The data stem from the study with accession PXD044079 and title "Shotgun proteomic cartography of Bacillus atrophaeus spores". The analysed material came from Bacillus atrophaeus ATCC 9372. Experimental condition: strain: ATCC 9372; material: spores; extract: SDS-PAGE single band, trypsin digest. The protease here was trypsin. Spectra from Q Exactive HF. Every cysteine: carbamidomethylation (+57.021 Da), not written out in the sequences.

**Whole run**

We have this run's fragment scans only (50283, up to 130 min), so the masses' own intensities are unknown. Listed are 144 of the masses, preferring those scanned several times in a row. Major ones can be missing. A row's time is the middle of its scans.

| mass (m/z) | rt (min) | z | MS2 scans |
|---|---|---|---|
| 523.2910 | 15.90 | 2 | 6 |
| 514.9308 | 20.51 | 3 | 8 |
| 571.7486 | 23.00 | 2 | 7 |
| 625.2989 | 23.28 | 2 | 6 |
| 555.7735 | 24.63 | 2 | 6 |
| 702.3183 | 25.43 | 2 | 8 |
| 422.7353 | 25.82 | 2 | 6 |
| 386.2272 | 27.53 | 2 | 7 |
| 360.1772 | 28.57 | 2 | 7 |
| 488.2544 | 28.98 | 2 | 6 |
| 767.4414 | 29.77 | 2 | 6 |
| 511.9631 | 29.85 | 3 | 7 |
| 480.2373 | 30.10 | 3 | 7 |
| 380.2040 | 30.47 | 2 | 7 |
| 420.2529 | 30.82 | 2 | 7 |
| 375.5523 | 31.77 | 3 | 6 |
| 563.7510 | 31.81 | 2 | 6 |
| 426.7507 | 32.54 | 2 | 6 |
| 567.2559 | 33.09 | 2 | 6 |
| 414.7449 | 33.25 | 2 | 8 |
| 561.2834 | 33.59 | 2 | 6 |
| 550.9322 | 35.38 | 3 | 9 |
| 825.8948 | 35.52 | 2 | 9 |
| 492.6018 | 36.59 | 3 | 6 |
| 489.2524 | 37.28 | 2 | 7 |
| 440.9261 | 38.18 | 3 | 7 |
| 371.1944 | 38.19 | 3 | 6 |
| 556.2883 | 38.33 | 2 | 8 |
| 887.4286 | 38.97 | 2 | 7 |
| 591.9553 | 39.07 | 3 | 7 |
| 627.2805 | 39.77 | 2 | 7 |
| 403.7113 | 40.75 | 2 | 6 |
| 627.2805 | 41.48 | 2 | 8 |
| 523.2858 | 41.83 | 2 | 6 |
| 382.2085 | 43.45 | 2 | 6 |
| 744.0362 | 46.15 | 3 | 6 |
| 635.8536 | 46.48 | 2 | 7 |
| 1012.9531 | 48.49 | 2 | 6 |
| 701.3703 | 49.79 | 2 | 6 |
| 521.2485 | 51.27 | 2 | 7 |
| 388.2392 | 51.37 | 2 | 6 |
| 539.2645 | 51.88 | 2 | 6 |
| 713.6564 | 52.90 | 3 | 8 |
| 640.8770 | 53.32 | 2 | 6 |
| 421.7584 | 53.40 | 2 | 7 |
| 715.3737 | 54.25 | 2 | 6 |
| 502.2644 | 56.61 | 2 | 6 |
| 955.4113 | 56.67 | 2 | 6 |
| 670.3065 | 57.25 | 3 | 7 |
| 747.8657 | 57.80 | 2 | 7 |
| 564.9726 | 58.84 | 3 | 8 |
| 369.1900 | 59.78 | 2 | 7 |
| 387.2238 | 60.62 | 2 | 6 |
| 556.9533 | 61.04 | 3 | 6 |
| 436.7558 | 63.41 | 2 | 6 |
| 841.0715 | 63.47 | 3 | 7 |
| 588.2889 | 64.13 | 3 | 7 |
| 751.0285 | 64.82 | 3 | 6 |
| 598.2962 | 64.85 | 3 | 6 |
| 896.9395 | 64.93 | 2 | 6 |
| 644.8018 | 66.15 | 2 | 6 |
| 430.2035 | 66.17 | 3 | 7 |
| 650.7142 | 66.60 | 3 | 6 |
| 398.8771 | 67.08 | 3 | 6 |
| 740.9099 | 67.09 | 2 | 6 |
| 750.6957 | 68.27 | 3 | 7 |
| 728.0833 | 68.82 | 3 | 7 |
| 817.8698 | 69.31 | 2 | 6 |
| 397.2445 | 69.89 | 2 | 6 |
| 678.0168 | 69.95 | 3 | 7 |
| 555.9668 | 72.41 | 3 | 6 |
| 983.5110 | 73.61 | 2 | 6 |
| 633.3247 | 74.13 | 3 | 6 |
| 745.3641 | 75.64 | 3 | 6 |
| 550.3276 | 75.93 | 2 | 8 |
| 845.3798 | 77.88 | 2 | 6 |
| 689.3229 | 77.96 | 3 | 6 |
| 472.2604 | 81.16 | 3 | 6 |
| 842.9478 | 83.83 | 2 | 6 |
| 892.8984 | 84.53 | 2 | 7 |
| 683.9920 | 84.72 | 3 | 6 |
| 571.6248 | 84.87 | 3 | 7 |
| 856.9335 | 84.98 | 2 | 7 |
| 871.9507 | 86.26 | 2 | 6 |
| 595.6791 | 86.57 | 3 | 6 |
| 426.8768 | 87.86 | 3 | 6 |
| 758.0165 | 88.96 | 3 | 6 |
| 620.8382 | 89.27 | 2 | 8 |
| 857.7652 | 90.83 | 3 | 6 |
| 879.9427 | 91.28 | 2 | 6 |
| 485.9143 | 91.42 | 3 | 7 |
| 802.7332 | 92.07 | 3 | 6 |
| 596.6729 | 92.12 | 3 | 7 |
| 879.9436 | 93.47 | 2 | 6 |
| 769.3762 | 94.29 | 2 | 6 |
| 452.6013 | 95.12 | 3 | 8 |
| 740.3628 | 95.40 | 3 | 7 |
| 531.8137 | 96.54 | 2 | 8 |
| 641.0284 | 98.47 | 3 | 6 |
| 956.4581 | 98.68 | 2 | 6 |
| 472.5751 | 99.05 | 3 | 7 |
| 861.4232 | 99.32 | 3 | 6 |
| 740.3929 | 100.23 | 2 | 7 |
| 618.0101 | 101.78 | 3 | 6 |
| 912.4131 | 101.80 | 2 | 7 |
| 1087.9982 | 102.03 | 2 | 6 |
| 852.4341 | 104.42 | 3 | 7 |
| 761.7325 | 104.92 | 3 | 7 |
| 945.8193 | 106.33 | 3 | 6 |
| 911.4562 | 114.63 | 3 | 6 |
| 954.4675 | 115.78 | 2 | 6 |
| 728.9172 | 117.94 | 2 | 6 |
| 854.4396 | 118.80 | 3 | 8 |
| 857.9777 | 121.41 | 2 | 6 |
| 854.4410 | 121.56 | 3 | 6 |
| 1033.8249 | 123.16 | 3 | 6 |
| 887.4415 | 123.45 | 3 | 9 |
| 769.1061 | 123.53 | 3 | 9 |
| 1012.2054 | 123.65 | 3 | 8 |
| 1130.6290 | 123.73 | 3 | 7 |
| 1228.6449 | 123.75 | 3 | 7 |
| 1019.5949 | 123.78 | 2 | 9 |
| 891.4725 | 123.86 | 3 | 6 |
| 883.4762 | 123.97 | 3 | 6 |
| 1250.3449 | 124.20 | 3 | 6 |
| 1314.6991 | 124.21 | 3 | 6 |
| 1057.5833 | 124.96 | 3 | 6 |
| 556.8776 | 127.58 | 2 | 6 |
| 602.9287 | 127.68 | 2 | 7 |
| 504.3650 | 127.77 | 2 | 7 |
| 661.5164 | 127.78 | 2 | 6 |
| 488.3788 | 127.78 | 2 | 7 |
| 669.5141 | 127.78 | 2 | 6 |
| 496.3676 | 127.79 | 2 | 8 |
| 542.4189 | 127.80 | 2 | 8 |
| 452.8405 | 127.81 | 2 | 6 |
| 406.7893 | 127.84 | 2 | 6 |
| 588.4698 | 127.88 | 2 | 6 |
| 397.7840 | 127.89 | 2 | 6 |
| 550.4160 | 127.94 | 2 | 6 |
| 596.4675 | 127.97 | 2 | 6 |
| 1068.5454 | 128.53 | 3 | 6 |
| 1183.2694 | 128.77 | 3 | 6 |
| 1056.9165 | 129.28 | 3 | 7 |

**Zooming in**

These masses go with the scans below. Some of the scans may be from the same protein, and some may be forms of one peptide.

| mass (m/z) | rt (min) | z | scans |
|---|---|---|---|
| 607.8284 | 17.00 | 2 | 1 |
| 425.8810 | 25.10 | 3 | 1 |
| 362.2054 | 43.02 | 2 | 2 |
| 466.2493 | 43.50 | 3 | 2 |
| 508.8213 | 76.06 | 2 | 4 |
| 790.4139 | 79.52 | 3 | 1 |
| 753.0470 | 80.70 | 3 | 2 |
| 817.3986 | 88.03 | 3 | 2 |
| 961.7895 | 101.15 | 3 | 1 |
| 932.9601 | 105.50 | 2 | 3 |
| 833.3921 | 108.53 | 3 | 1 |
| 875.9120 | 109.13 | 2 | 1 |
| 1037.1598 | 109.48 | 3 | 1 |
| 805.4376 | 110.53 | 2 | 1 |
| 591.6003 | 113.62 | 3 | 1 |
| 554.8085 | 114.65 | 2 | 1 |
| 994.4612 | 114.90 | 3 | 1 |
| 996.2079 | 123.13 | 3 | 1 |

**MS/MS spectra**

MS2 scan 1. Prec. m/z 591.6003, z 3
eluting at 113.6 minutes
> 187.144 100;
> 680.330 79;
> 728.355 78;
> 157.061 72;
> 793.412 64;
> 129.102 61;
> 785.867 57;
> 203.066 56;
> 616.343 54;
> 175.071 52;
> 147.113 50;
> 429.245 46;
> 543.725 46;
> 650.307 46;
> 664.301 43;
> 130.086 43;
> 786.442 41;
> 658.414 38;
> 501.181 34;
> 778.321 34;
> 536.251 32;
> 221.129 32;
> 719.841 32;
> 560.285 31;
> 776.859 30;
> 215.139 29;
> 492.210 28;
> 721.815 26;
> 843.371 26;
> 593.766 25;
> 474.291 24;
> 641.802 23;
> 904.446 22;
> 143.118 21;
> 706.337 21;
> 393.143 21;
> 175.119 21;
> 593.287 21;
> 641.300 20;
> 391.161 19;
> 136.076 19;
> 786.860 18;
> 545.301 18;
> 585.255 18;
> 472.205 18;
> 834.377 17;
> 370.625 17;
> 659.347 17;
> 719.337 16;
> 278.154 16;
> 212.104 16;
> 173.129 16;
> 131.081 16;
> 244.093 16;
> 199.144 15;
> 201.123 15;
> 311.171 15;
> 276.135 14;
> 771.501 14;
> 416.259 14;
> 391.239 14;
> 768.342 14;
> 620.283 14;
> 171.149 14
Fragment assignments: 147.113 = y1, 429.245 = y4, 560.285 = y5, 659.347 = y6, 593.766 = y10++, 650.307 = y11++, 728.355 = y13++, 785.867 = y14++, 843.371 = y15++, 203.066 = b2, 129.102 = y1-H2O, 130.086 = y1-NH3, 201.123 = y2-NH3, 585.255 = y10-NH3++, 641.300 = y11-H2O++, 719.841 = y13-NH3++, 776.859 = y14-H2O++, 834.377 = y15-H2O++, 175.071 = a2, 641.802 = y11-H2O++ isotope
Proposed peptide: SDDGVLDFNIVMPNAK plus a calcium ion in place of two protons (+37.947 Da), site not determined (prob. 0.90)
From: Organic hydroperoxide resistance reductase B (BATR1942_04270, A0ABM5LV27)

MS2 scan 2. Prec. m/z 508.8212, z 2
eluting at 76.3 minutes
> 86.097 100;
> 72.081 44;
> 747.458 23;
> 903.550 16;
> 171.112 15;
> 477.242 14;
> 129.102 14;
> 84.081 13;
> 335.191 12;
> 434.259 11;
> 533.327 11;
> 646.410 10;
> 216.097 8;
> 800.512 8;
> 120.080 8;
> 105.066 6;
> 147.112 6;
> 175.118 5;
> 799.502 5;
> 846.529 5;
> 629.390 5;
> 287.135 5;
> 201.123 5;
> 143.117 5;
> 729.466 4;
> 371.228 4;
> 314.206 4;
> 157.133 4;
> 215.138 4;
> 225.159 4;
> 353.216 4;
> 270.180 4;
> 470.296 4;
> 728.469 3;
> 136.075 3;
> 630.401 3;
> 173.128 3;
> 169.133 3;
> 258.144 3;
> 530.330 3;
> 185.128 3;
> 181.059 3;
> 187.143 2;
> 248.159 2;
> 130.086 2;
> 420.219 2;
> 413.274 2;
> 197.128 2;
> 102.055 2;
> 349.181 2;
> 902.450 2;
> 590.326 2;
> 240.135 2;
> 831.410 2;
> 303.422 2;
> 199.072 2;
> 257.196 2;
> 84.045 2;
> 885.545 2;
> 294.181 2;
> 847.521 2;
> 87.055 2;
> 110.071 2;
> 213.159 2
Fragment assignments: 147.112 = y1, 248.159 = y2, 335.191 = y3, 434.259 = y4, 533.327 = y5, 646.410 = y6, 747.458 = y7, 846.529 = y8, 903.550 = y9, 171.112 = b2, 270.180 = b3, 371.228 = b4, 129.102 = y1-H2O, 130.086 = y1-NH3, 629.390 = y6-NH3, 885.545 = y9-H2O, 353.216 = b4-H2O, 143.117 = a2, 173.128 = int VT-CO, 187.143 = int TL-CO, 197.128 = int TL-H2O, 201.123 = int VT, 213.159 = int LV, 215.138 = int TL, 240.135 = int GVT-H2O, 258.144 = int GVT, 314.206 = int VTL, 413.274 = int VTLV, 72.081 = immonium V, 84.081 = immonium K-NH3, 86.097 = immonium L/I
Proposed peptide: IGVTLVVSTK (prob. 0.99)
From: Organic hydroperoxide resistance reductase B (BATR1942_04270, A0ABM5LV27)

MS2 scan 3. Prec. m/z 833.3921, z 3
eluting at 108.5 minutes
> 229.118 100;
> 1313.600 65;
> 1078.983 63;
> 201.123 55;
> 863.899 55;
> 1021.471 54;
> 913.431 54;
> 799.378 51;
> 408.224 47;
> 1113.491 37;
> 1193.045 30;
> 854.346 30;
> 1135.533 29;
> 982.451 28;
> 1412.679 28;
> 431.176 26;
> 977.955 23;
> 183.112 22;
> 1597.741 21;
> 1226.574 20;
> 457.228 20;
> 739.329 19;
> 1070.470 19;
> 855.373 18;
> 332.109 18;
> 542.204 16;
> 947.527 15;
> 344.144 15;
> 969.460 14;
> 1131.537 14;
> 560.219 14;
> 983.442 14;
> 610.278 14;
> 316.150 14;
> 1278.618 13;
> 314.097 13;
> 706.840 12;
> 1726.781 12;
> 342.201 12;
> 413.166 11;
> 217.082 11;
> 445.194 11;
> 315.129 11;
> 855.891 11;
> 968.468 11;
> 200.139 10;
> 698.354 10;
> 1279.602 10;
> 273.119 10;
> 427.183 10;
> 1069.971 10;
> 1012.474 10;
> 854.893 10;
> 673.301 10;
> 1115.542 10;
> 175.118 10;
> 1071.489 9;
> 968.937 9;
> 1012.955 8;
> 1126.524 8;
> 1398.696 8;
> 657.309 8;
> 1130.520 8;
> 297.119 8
Fragment assignments: 408.224 = y4, 610.278 = y6, 739.329 = y7, 854.346 = y8, 982.451 = y9, 1113.491 = y10, 1226.574 = y11, 1313.600 = y12, 657.309 = y12++, 1412.679 = y13, 706.840 = y13++, 1597.741 = y15, 799.378 = y15++, 1726.781 = y16, 863.899 = y16++, 913.431 = y17++, 977.955 = y18++, 1021.471 = y19++, 1078.983 = y20++, 1135.533 = y21++, 1193.045 = y22++, 229.118 = b2, 342.201 = b3, 457.228 = b4, 673.301 = b6, 854.893 = y16-H2O++, 855.373 = y16-NH3++, 968.937 = y18-H2O++, 969.460 = y18-NH3++, 1012.474 = y19-H2O++, 1012.955 = y19-NH3++, 1069.971 = y20-H2O++, 1070.470 = y20-NH3++, 1126.524 = y21-H2O++, 201.123 = a2, 217.082 = int SE, 297.119 = int EGQ-H2O, 314.097 = int DSE-H2O, 315.129 = int EGQ, 316.150 = int IDS, 332.109 = int DSE, 344.144 = int DID, 431.176 = int DIDS, 445.194 = int IDSE
Proposed peptide: IDIDSEVEGQVSLMKDESDGGFK (prob. 0.99)
From: Organic hydroperoxide resistance reductase B (BATR1942_04270, A0ABM5LV27)

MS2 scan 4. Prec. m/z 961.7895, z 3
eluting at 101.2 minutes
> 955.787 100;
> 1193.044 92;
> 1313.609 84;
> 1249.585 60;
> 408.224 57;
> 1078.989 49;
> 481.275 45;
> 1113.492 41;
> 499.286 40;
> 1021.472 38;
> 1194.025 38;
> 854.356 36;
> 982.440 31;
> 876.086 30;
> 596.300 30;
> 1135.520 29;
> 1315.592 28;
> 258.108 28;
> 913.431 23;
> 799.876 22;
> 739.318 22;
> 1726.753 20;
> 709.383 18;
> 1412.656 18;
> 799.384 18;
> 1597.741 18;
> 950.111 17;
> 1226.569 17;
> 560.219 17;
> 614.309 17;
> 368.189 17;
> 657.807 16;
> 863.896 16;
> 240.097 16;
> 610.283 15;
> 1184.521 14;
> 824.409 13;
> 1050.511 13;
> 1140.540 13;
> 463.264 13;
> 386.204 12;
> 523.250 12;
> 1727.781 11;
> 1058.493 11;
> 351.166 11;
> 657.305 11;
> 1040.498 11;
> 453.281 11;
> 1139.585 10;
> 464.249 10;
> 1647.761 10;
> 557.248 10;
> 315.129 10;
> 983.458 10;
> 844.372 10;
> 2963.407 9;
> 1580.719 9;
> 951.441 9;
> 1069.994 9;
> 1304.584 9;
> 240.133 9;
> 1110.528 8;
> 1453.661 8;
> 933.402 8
Against scan 3, this peptide measures about 385.19 Da heavier. Recurring here: that scan's y15, y15++, y16++, y17++, y19++, y20++, y21++ and y22++. Shifted by that mass: that scan's b2 to 614.309 (b5 here), b6 to 1058.493 (b9 here).
Fragment assignments: 408.224 = y4, 523.250 = y5, 610.283 = y6, 739.318 = y7, 854.356 = y8, 982.440 = y9, 1113.492 = y10, 557.248 = y10++, 1226.569 = y11, 1313.609 = y12, 657.305 = y12++, 1412.656 = y13, 1597.741 = y15, 799.384 = y15++, 863.896 = y16++, 913.431 = y17++, 1021.472 = y19++, 1078.989 = y20++, 1135.520 = y21++, 1193.044 = y22++, 1249.585 = y23++, 876.086 = y24+++, 258.108 = b2, 386.204 = b3, 499.286 = b4, 614.309 = b5, 1058.493 = b9, 1580.719 = y15-NH3, 1069.994 = y20-H2O++, 1184.521 = y22-NH3++, 240.097 = b2-H2O, 368.189 = b3-H2O, 481.275 = b4-H2O, 596.300 = b5-H2O, 709.383 = b6-H2O, 824.409 = b7-H2O, 1040.498 = b9-H2O, 1140.540 = b10-NH3, 1453.661 = b13-H2O, 955.787 = precursor-H2O+++, 315.129 = int EGQ, 657.807 = y12++ isotope
Proposed peptide: EQKIDIDSEVEGQVSLMKDESDGGFK (prob. 0.99)
From: Organic hydroperoxide resistance reductase B (BATR1942_04270, A0ABM5LV27)

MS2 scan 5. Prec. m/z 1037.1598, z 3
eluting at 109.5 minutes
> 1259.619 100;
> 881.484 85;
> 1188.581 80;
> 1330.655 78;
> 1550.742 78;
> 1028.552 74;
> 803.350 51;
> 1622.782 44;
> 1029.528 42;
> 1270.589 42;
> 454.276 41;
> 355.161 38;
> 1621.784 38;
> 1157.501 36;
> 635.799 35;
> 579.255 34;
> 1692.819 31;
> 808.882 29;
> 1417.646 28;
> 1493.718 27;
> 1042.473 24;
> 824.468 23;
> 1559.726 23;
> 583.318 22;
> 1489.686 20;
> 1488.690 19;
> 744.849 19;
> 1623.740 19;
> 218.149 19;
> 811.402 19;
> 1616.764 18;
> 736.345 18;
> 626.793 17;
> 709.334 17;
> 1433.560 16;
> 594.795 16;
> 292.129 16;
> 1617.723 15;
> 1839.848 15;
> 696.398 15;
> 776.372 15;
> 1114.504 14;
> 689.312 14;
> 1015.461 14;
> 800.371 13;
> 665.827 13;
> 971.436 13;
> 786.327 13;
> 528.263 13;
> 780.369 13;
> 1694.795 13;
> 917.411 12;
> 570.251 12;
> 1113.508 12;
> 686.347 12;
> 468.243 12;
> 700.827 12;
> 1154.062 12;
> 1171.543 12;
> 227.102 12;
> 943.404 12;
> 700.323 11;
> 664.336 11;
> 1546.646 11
Fragment assignments: 218.149 = y2, 454.276 = y4, 583.318 = y5, 696.398 = y6, 824.468 = y8, 881.484 = y9, 1028.552 = y10, 1188.581 = y11, 594.795 = y11++, 1259.619 = y12, 1330.655 = y13, 665.827 = y13++, 1493.718 = y14, 1550.742 = y15, 1621.784 = y16, 1692.819 = y17, 1154.062 = y22++, 689.312 = b7, 803.350 = b8, 1157.501 = b11, 579.255 = b11++, 1270.589 = b12, 635.799 = b12++, 1417.646 = b13, 709.334 = b13++, 1488.690 = b14, 744.849 = b14++, 1559.726 = b15, 780.369 = b15++, 1616.764 = b16, 808.882 = b16++, 1171.543 = y11-NH3, 227.102 = b2-NH3, 570.251 = b6-H2O, 786.327 = b8-NH3, 626.793 = b12-H2O++, 700.323 = b13-H2O++, 700.827 = b13-NH3++, 736.345 = b14-NH3++, 800.371 = b16-NH3++, 917.411 = b18-NH3++, 292.129 = int AGY, 355.161 = int PEQ, 468.243 = int PEQL, 686.347 = int PEQLFA, 1489.686 = b14 isotope, 1622.782 = y16 isotope
Proposed peptide: KDGETGTNPEQLFAAGYAACFGGALEHVAK (prob. 0.99)
From: Organic hydroperoxide resistance reductase B (BATR1942_04270, A0ABM5LV27)

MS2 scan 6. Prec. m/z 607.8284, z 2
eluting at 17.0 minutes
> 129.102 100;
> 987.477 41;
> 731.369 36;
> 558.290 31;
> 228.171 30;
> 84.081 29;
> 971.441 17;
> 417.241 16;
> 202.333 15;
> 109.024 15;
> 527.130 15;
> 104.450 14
Fragment assignments: 417.241 = y3, 731.369 = y6, 987.477 = y8, 558.290 = y9++, 228.171 = b2, 84.081 = immonium K-NH3
Proposed peptide: VKQQAQDLER (prob. 0.90)
From: Rqc2 homolog RqcH (rqcH, A0ABN3Z9R2)

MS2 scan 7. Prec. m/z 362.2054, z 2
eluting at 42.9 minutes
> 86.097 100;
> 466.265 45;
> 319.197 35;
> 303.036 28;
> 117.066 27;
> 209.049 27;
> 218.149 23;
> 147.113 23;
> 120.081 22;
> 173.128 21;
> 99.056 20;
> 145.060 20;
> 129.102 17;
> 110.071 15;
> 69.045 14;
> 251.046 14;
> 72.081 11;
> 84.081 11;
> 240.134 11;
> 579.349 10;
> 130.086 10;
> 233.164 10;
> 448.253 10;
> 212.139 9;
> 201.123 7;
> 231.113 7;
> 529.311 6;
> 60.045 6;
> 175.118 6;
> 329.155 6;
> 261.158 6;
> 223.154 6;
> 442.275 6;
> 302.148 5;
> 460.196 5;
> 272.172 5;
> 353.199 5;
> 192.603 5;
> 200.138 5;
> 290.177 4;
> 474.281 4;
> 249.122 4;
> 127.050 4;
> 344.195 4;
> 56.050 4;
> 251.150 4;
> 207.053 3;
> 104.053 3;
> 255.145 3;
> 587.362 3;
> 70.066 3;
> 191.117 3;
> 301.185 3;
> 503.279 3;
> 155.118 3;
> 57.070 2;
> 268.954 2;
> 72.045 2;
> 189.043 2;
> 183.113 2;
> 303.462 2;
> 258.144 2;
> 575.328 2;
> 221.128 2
Fragment assignments: 147.113 = y1, 218.149 = y2, 319.197 = y3, 466.265 = y4, 579.349 = y5, 290.177 = y5++, 145.060 = b2, 258.144 = b3, 129.102 = y1-H2O, 130.086 = y1-NH3, 200.138 = y2-H2O, 201.123 = y2-NH3, 301.185 = y3-H2O, 448.253 = y4-H2O, 127.050 = b2-H2O, 240.134 = b3-H2O, 117.066 = a2, 353.199 = precursor-H2O++, 221.128 = int FT-CO, 231.113 = int FT-H2O, 233.164 = int LF-CO, 249.122 = int FT, 261.158 = int LF, 60.045 = immonium S, 84.081 = immonium K-NH3, 86.097 = immonium L/I, 120.081 = immonium F
Proposed peptide: GSLFTAK (prob. 0.99)
From: Organic hydroperoxide resistance reductase B (BATR1942_04270, A0ABM5LV27)
Probably mixed in: GRDMVSGLPR (3+), giving 175.118 = y1, 272.172 = y2, 329.155 = b3, 442.275 = y4, 460.196 = b4, 529.311 = y5

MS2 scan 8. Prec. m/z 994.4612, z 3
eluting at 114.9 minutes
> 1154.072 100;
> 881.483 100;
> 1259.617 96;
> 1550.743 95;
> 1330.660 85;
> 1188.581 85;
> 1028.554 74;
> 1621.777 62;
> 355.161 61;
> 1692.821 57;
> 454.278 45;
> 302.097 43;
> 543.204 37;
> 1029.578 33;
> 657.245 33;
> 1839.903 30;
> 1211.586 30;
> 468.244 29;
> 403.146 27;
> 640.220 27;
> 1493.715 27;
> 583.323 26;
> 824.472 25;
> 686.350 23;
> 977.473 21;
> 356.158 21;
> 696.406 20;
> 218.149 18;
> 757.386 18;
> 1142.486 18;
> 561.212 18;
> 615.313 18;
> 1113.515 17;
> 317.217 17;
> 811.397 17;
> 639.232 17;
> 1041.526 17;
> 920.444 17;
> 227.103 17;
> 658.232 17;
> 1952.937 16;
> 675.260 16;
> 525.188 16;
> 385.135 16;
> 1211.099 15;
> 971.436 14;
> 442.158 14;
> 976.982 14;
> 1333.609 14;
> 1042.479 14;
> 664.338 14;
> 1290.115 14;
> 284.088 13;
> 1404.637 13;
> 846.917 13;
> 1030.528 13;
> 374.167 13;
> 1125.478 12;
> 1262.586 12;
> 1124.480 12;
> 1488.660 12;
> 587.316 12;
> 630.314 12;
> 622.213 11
Compared with scan 5, this peptide measures about 128.10 Da lighter. Shared peaks include that scan's y11, y12, y13, y14, y15, y16, y17 and y22++. Moved by the same mass: scan 5's b7 to 561.212 (b6 here), b8 to 675.260 (b7 here), b12 to 1142.486 (b11 here), b16 to 1488.660 (b15 here).
Fragment assignments: 218.149 = y2, 317.217 = y3, 454.278 = y4, 583.323 = y5, 696.406 = y6, 824.472 = y8, 881.483 = y9, 1028.554 = y10, 1188.581 = y11, 1259.617 = y12, 630.314 = y12++, 1330.660 = y13, 1493.715 = y14, 1550.743 = y15, 1621.777 = y16, 811.397 = y16++, 1692.821 = y17, 846.917 = y17++, 1839.903 = y18, 920.444 = y18++, 1952.937 = y19, 976.982 = y19++, 1154.072 = y22++, 1211.099 = y23++, 1290.115 = y25++, 302.097 = b3, 403.146 = b4, 561.212 = b6, 675.260 = b7, 1142.486 = b11, 1488.660 = b15, 284.088 = b3-H2O, 385.135 = b4-H2O, 442.158 = b5-H2O, 543.204 = b6-H2O, 657.245 = b7-H2O, 658.232 = b7-NH3, 1124.480 = b11-H2O, 1125.478 = b11-NH3, 227.103 = int PE, 355.161 = int PEQ, 374.167 = int TGTN, 468.244 = int PEQL, 615.313 = int PEQLF, 686.350 = int PEQLFA
Proposed peptide: DGETGTNPEQLFAAGYAACFGGALEHVAK (prob. 0.99)
From: Organic hydroperoxide resistance reductase B (BATR1942_04270, A0ABM5LV27)

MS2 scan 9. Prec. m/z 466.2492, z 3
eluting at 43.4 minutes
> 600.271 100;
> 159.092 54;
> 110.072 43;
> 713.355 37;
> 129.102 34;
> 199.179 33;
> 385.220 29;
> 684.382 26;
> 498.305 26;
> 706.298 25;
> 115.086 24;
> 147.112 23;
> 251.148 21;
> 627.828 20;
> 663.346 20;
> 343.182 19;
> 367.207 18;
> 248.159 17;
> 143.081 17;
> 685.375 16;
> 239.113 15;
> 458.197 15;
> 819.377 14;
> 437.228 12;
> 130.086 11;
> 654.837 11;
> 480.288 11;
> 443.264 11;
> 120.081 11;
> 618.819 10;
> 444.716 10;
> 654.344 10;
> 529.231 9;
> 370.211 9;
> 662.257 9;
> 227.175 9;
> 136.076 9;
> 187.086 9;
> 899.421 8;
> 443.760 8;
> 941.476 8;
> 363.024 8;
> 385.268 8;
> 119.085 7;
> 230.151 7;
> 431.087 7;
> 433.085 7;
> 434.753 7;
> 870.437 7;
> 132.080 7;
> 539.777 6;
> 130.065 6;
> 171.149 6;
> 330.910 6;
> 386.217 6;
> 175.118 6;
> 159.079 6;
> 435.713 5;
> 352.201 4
Fragment assignments: 147.112 = y1, 248.159 = y2, 385.220 = y3, 498.305 = y4, 684.382 = y5, 627.828 = y10++, 663.346 = y11++, 143.081 = b2, 600.271 = b6, 713.355 = b7, 899.421 = b8, 129.102 = y1-H2O, 130.086 = y1-NH3, 230.151 = y2-H2O, 367.207 = y3-H2O, 480.288 = y4-H2O, 618.819 = y10-H2O++, 654.344 = y11-H2O++, 654.837 = y11-NH3++, 115.086 = a2, 239.113 = int HT, 251.148 = int LH, 437.228 = int WLH, 458.197 = int ARDD, 110.072 = immonium H, 159.092 = immonium W
Proposed peptide: AAARDDIWLHTK (prob. 0.99)
From: Rqc2 homolog RqcH (rqcH, A0ABN3Z9R2)

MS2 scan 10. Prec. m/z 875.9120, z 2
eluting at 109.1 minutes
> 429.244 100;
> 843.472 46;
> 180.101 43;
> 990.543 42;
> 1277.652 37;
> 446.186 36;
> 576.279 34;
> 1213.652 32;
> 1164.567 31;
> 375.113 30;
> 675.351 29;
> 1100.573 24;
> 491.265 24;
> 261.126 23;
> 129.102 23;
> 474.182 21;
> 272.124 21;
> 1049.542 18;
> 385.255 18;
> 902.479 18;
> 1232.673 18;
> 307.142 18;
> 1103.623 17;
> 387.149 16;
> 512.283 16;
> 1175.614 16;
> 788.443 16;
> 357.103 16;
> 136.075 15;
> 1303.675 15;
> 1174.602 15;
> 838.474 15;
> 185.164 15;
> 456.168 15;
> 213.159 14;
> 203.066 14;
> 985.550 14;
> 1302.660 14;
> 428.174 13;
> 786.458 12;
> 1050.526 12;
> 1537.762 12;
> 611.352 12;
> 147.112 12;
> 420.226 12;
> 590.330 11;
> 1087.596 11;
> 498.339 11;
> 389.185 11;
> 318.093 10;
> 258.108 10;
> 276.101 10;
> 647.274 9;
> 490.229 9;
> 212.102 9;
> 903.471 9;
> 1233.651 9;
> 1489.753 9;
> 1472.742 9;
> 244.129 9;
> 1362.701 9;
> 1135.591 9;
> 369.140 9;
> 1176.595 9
Relative to scan 1, the neutral mass is about 21.97 Da lighter. Shared peaks include scan 1's b2, y1 and y4.
Fragment assignments: 147.112 = y1, 429.244 = y4, 576.279 = y5, 675.351 = y6, 902.479 = y8, 1049.542 = y9, 1164.567 = y10, 1277.652 = y11, 203.066 = b2, 318.093 = b3, 375.113 = b4, 474.182 = b5, 129.102 = y1-H2O, 512.283 = y5-CH4SO, 611.352 = y6-CH4SO, 838.474 = y8-CH4SO, 985.550 = y9-CH4SO, 1100.573 = y10-CH4SO, 1213.652 = y11-CH4SO, 357.103 = b4-H2O, 456.168 = b5-H2O, 446.186 = a5, 272.124 = int DGV, 387.149 = int DDGV, 490.229 = int LDFN
Proposed peptide: SDDGVLDFNIVM[Oxidation]PNAK (prob. 0.90)
From: Organic hydroperoxide resistance reductase B (BATR1942_04270, A0ABM5LV27)

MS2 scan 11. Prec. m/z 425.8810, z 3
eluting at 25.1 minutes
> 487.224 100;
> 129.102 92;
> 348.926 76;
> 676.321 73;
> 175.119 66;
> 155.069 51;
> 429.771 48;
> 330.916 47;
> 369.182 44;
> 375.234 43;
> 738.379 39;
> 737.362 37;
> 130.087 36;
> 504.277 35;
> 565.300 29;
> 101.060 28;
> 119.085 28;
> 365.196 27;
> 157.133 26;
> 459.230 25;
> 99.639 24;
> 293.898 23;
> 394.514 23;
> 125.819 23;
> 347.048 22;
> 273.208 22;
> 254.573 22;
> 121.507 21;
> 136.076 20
Fragment assignments: 175.119 = y1, 375.234 = y3, 504.277 = y4, 676.321 = y6, 487.224 = b4, 459.230 = a4
Proposed peptide: SRNEIGDETVR (prob. 0.99)
From: Rqc2 homolog RqcH (rqcH, A0ABN3Z9R2)

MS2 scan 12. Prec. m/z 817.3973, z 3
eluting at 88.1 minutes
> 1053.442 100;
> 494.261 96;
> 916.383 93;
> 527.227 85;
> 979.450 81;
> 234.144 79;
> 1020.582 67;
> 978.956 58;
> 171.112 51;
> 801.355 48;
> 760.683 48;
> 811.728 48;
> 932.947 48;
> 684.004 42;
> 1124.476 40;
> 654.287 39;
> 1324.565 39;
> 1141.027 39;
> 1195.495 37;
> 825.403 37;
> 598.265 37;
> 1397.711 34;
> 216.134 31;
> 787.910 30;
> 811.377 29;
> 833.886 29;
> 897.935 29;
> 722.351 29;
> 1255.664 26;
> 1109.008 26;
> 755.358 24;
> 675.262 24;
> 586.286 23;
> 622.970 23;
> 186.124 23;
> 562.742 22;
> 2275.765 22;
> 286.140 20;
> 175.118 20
Fragment assignments: 234.144 = y2, 494.261 = y4, 654.287 = y5, 801.355 = y6, 916.383 = y7, 1053.442 = y8, 527.227 = y8++, 1124.476 = y9, 562.742 = y9++, 598.265 = y10++, 1324.565 = y11, 932.947 = y16++, 722.351 = y19+++, 171.112 = b2, 286.140 = b3, 586.286 = b6, 1255.664 = b12, 1397.711 = b14, 825.403 = b16++, 978.956 = b18++, 1109.008 = b20++, 216.134 = y2-H2O, 811.377 = precursor-H2O+++, 811.728 = precursor-NH3+++, 186.124 = int GK, 979.450 = b18++ isotope
Proposed peptide: GLDDGKAKELVEAAHDFCPYSK (prob. 0.99)
From: Organic hydroperoxide resistance reductase B (BATR1942_04270, A0ABM5LV27)

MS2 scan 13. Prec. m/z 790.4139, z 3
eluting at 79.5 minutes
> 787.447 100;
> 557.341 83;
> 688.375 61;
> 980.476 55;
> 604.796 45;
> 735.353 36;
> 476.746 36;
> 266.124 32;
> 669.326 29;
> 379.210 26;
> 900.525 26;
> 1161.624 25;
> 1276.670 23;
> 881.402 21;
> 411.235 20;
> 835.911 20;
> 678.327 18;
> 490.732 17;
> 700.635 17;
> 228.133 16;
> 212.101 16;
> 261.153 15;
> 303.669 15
Fragment assignments: 557.341 = y5, 688.375 = y6, 787.447 = y7, 900.525 = y8, 1161.624 = y10, 1276.670 = y11, 266.124 = b3, 379.210 = b4, 881.402 = b9, 980.476 = b10, 604.796 = b12++, 678.327 = b13++, 735.353 = b14++, 669.326 = b13-H2O++, 212.101 = int PN, 228.133 = int NI, 411.235 = int PNAK
Proposed peptide: AGHIKSDDGVLDFNIVMPNAKK (prob. 0.99)
From: Organic hydroperoxide resistance reductase B (BATR1942_04270, A0ABM5LV27)

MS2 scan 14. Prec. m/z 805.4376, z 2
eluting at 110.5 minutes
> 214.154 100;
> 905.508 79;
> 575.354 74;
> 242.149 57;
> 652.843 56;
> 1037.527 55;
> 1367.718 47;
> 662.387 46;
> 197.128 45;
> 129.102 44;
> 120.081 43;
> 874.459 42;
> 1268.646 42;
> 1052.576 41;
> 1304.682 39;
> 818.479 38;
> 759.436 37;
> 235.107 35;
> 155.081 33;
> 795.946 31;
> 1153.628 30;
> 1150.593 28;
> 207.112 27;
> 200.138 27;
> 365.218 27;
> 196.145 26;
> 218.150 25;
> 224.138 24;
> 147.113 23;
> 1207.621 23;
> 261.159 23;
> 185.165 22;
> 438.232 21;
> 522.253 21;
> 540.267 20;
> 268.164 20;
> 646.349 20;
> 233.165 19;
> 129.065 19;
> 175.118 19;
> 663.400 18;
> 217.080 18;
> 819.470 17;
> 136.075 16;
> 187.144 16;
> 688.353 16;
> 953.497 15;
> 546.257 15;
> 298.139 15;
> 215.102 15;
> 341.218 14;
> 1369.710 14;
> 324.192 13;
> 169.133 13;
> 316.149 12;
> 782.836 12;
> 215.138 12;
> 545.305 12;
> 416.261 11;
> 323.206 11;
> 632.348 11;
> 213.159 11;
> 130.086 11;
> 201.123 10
Fragment assignments: 147.113 = y1, 218.150 = y2, 365.218 = y3, 575.354 = y5, 662.387 = y6, 818.479 = y8, 905.508 = y9, 1052.576 = y10, 1153.628 = y11, 1268.646 = y12, 1367.718 = y13, 242.149 = b2, 341.218 = b3, 129.102 = y1-H2O, 130.086 = y1-NH3, 200.138 = y2-H2O, 201.123 = y2-NH3, 224.138 = b2-H2O, 323.206 = b3-H2O, 324.192 = b3-NH3, 438.232 = b4-H2O, 540.267 = b5-NH3, 214.154 = a2, 185.165 = int IV-CO, 207.112 = int FS-CO, 213.159 = int IV, 215.102 = int VD, 217.080 = int DT, 233.165 = int LF-CO, 235.107 = int FS, 261.159 = int LF, 298.139 = int VDT-H2O, 316.149 = int VDT, 120.081 = immonium F
Proposed peptide: QIVDTFSGVSPLFAK at M+1 (prob. 0.99)
From: Rqc2 homolog RqcH (rqcH, A0ABN3Z9R2)

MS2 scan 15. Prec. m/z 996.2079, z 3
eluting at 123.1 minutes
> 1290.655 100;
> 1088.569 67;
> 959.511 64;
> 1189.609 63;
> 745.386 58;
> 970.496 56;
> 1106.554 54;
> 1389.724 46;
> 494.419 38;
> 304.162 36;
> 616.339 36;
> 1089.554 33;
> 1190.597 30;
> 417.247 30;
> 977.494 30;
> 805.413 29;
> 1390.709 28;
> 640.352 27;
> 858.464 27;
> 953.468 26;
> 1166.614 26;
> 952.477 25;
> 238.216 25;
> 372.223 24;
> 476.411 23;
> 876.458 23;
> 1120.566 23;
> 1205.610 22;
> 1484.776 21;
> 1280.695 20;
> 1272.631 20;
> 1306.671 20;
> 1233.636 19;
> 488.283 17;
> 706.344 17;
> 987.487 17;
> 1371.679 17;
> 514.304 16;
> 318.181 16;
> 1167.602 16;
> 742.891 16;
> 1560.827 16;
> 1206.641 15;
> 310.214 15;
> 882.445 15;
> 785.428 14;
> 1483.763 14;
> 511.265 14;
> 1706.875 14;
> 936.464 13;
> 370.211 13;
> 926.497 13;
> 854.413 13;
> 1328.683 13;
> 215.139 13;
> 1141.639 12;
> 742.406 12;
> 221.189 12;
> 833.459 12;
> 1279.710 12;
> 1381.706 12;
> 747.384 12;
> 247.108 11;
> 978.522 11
Fragment assignments: no assignments
Proposed peptide: no confident match

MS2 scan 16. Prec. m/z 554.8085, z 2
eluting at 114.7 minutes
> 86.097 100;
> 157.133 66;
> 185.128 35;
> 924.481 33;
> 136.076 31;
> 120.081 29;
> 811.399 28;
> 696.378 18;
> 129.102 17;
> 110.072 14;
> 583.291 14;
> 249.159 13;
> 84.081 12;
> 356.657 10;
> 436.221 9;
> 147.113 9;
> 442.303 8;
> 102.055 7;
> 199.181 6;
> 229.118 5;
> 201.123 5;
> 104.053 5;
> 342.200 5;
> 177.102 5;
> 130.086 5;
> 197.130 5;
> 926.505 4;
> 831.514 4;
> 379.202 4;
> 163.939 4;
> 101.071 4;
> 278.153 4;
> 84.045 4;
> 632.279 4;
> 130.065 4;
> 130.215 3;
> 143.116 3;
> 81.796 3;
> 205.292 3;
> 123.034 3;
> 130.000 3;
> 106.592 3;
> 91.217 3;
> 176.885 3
Fragment assignments: 147.113 = y1, 278.153 = y2, 379.202 = y3, 436.221 = y4, 583.291 = y5, 696.378 = y6, 811.399 = y7, 924.481 = y8, 185.128 = b2, 129.102 = y1-H2O, 130.086 = y1-NH3, 157.133 = a2, 201.123 = int LD-CO, 229.118 = int LD, 342.200 = int LLD, 84.081 = immonium K-NH3, 86.097 = immonium L/I, 104.053 = immonium M, 120.081 = immonium F
Proposed peptide: ALLDLFGTMK (prob. 0.99)
From: Rqc2 homolog RqcH (rqcH, A0ABN3Z9R2)

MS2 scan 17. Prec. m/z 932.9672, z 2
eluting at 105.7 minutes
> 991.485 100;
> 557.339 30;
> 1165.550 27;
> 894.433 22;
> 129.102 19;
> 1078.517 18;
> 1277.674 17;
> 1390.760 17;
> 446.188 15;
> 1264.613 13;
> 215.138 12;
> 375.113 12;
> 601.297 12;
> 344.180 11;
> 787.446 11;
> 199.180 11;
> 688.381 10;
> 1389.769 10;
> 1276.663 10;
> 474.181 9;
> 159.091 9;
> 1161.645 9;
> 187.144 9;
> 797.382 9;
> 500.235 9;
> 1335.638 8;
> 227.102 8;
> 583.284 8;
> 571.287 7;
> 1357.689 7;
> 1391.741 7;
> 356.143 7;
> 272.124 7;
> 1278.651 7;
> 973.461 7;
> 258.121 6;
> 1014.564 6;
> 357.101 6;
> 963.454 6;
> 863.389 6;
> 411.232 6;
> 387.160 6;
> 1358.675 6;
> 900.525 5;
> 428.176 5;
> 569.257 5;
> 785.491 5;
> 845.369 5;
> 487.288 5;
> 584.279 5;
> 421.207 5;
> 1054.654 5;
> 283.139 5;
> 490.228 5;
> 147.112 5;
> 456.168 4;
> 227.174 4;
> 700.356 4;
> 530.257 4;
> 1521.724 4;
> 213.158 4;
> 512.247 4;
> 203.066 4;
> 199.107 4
Fragment assignments: 147.112 = y1, 557.339 = y5, 688.381 = y6, 787.446 = y7, 900.525 = y8, 1014.564 = y9, 1161.645 = y10, 1276.663 = y11, 1389.769 = y12, 203.066 = b2, 375.113 = b4, 474.181 = b5, 129.102 = y1-H2O, 357.101 = b4-H2O, 456.168 = b5-H2O, 569.257 = b6-H2O, 446.188 = a5, 272.124 = int DGV, 283.139 = int PNA, 411.232 = int PNAK, 490.228 = int LDFN, 1277.674 = y11 isotope
Proposed peptide: SDDGVLDFNIVMPNAKK at M+2 (prob. 0.90)
From: Organic hydroperoxide resistance reductase B (BATR1942_04270, A0ABM5LV27)
Probably mixed in: TLEWAVSSPPPEYNFK (2+), giving 215.138 = b2, 344.180 = b3, 530.257 = b4, 571.287 = y4, 601.297 = b5, 797.382 = y6, 894.433 = y7, 991.485 = y8, 1078.517 = y9, 1165.550 = y10, 1264.613 = y11, 1521.724 = y13

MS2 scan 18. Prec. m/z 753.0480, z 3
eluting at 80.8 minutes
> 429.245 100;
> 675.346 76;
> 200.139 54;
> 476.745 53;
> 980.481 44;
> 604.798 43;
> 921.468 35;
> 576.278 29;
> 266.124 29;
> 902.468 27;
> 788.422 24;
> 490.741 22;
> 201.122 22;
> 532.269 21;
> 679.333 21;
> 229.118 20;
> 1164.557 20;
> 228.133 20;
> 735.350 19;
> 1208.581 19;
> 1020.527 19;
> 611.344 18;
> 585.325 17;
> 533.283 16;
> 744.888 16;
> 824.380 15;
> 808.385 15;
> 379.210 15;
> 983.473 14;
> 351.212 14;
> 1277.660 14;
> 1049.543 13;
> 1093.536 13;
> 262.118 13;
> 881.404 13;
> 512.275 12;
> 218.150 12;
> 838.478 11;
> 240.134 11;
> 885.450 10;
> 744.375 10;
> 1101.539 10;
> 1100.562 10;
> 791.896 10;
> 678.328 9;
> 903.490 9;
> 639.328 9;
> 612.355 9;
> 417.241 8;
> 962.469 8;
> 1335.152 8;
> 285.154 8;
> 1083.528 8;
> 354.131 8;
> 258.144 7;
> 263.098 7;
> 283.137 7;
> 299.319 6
Compared with scan 10, the neutral mass is about 506.31 Da heavier. Recurring here: that scan's y4, y5, y6, y8, y9, y10 and y11. Shifted by that mass: that scan's b5 to 980.481 (b10 here).
Fragment assignments: 218.150 = y2, 429.245 = y4, 576.278 = y5, 675.346 = y6, 788.422 = y7, 902.468 = y8, 1049.543 = y9, 1164.557 = y10, 1277.660 = y11, 639.328 = y11++, 1093.536 = y20++, 266.124 = b3, 379.210 = b4, 824.380 = b8, 881.404 = b9, 980.481 = b10, 490.741 = b10++, 1208.581 = b12, 604.798 = b12++, 678.328 = b13++, 735.350 = b14++, 791.896 = b15++, 200.139 = y2-H2O, 201.122 = y2-NH3, 611.344 = y6-CH4SO, 838.478 = y8-CH4SO, 885.450 = y8-NH3, 1100.562 = y10-CH4SO, 962.469 = b10-H2O, 351.212 = a4, 228.133 = int NI, 229.118 = int LD, 262.118 = int FN, 283.137 = int PNA
Proposed peptide: AGHIKSDDGVLDFNIVM[Oxidation]PNAK (prob. 0.99)
From: Organic hydroperoxide resistance reductase B (BATR1942_04270, A0ABM5LV27)

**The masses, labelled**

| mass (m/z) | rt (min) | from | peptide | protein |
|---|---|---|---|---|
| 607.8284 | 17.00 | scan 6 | VKQQAQDLER | rqcH |
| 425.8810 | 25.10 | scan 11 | SRNEIGDETVR | rqcH |
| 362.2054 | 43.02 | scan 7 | GSLFTAK | Organic hydroperoxide resistance reductase B (A0ABM5LV27) |
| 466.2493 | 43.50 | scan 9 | AAARDDIWLHTK | rqcH |
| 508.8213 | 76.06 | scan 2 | IGVTLVVSTK | Organic hydroperoxide resistance reductase B (A0ABM5LV27) |
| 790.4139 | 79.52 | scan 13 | AGHIKSDDGVLDFNIVMPNAKK | Organic hydroperoxide resistance reductase B (A0ABM5LV27) |
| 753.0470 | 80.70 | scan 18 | AGHIKSDDGVLDFNIVM[Oxidation]PNAK | Organic hydroperoxide resistance reductase B (A0ABM5LV27) |
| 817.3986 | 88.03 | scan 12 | GLDDGKAKELVEAAHDFCPYSK | Organic hydroperoxide resistance reductase B (A0ABM5LV27) |
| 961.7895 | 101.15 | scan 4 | EQKIDIDSEVEGQVSLMKDESDGGFK | Organic hydroperoxide resistance reductase B (A0ABM5LV27) |
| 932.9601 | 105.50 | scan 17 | SDDGVLDFNIVMPNAKK at M+2 | Organic hydroperoxide resistance reductase B (A0ABM5LV27) |
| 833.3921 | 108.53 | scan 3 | IDIDSEVEGQVSLMKDESDGGFK | Organic hydroperoxide resistance reductase B (A0ABM5LV27) |
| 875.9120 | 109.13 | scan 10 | SDDGVLDFNIVM[Oxidation]PNAK | Organic hydroperoxide resistance reductase B (A0ABM5LV27) |
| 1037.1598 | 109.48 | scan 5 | KDGETGTNPEQLFAAGYAACFGGALEHVAK | Organic hydroperoxide resistance reductase B (A0ABM5LV27) |
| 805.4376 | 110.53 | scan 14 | QIVDTFSGVSPLFAK at M+1 | rqcH |
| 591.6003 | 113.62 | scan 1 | SDDGVLDFNIVMPNAK plus a calcium ion in place of two protons (+37.947 Da), site not determined | Organic hydroperoxide resistance reductase B (A0ABM5LV27) |
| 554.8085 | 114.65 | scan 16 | ALLDLFGTMK | rqcH |
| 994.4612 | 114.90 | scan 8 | DGETGTNPEQLFAAGYAACFGGALEHVAK | Organic hydroperoxide resistance reductase B (A0ABM5LV27) |
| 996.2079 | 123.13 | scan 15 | unlabelled | - |

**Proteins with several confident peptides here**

- Scans 1, 2, 3, 4, 5, 7, 8, 10, 12, 13, 17 and 18: 11 peptides of Organic hydroperoxide resistance reductase B (BATR1942_04270, A0ABM5LV27). These scans cover residues 2-8 and 16-124 of its 137 residues.
- Scans 6, 9, 11, 14 and 16: 5 peptides of Rqc2 homolog RqcH (rqcH, A0ABN3Z9R2). These scans cover residues 106-116, 195-209, 226-235, 287-296 and 477-488 of its 570 residues.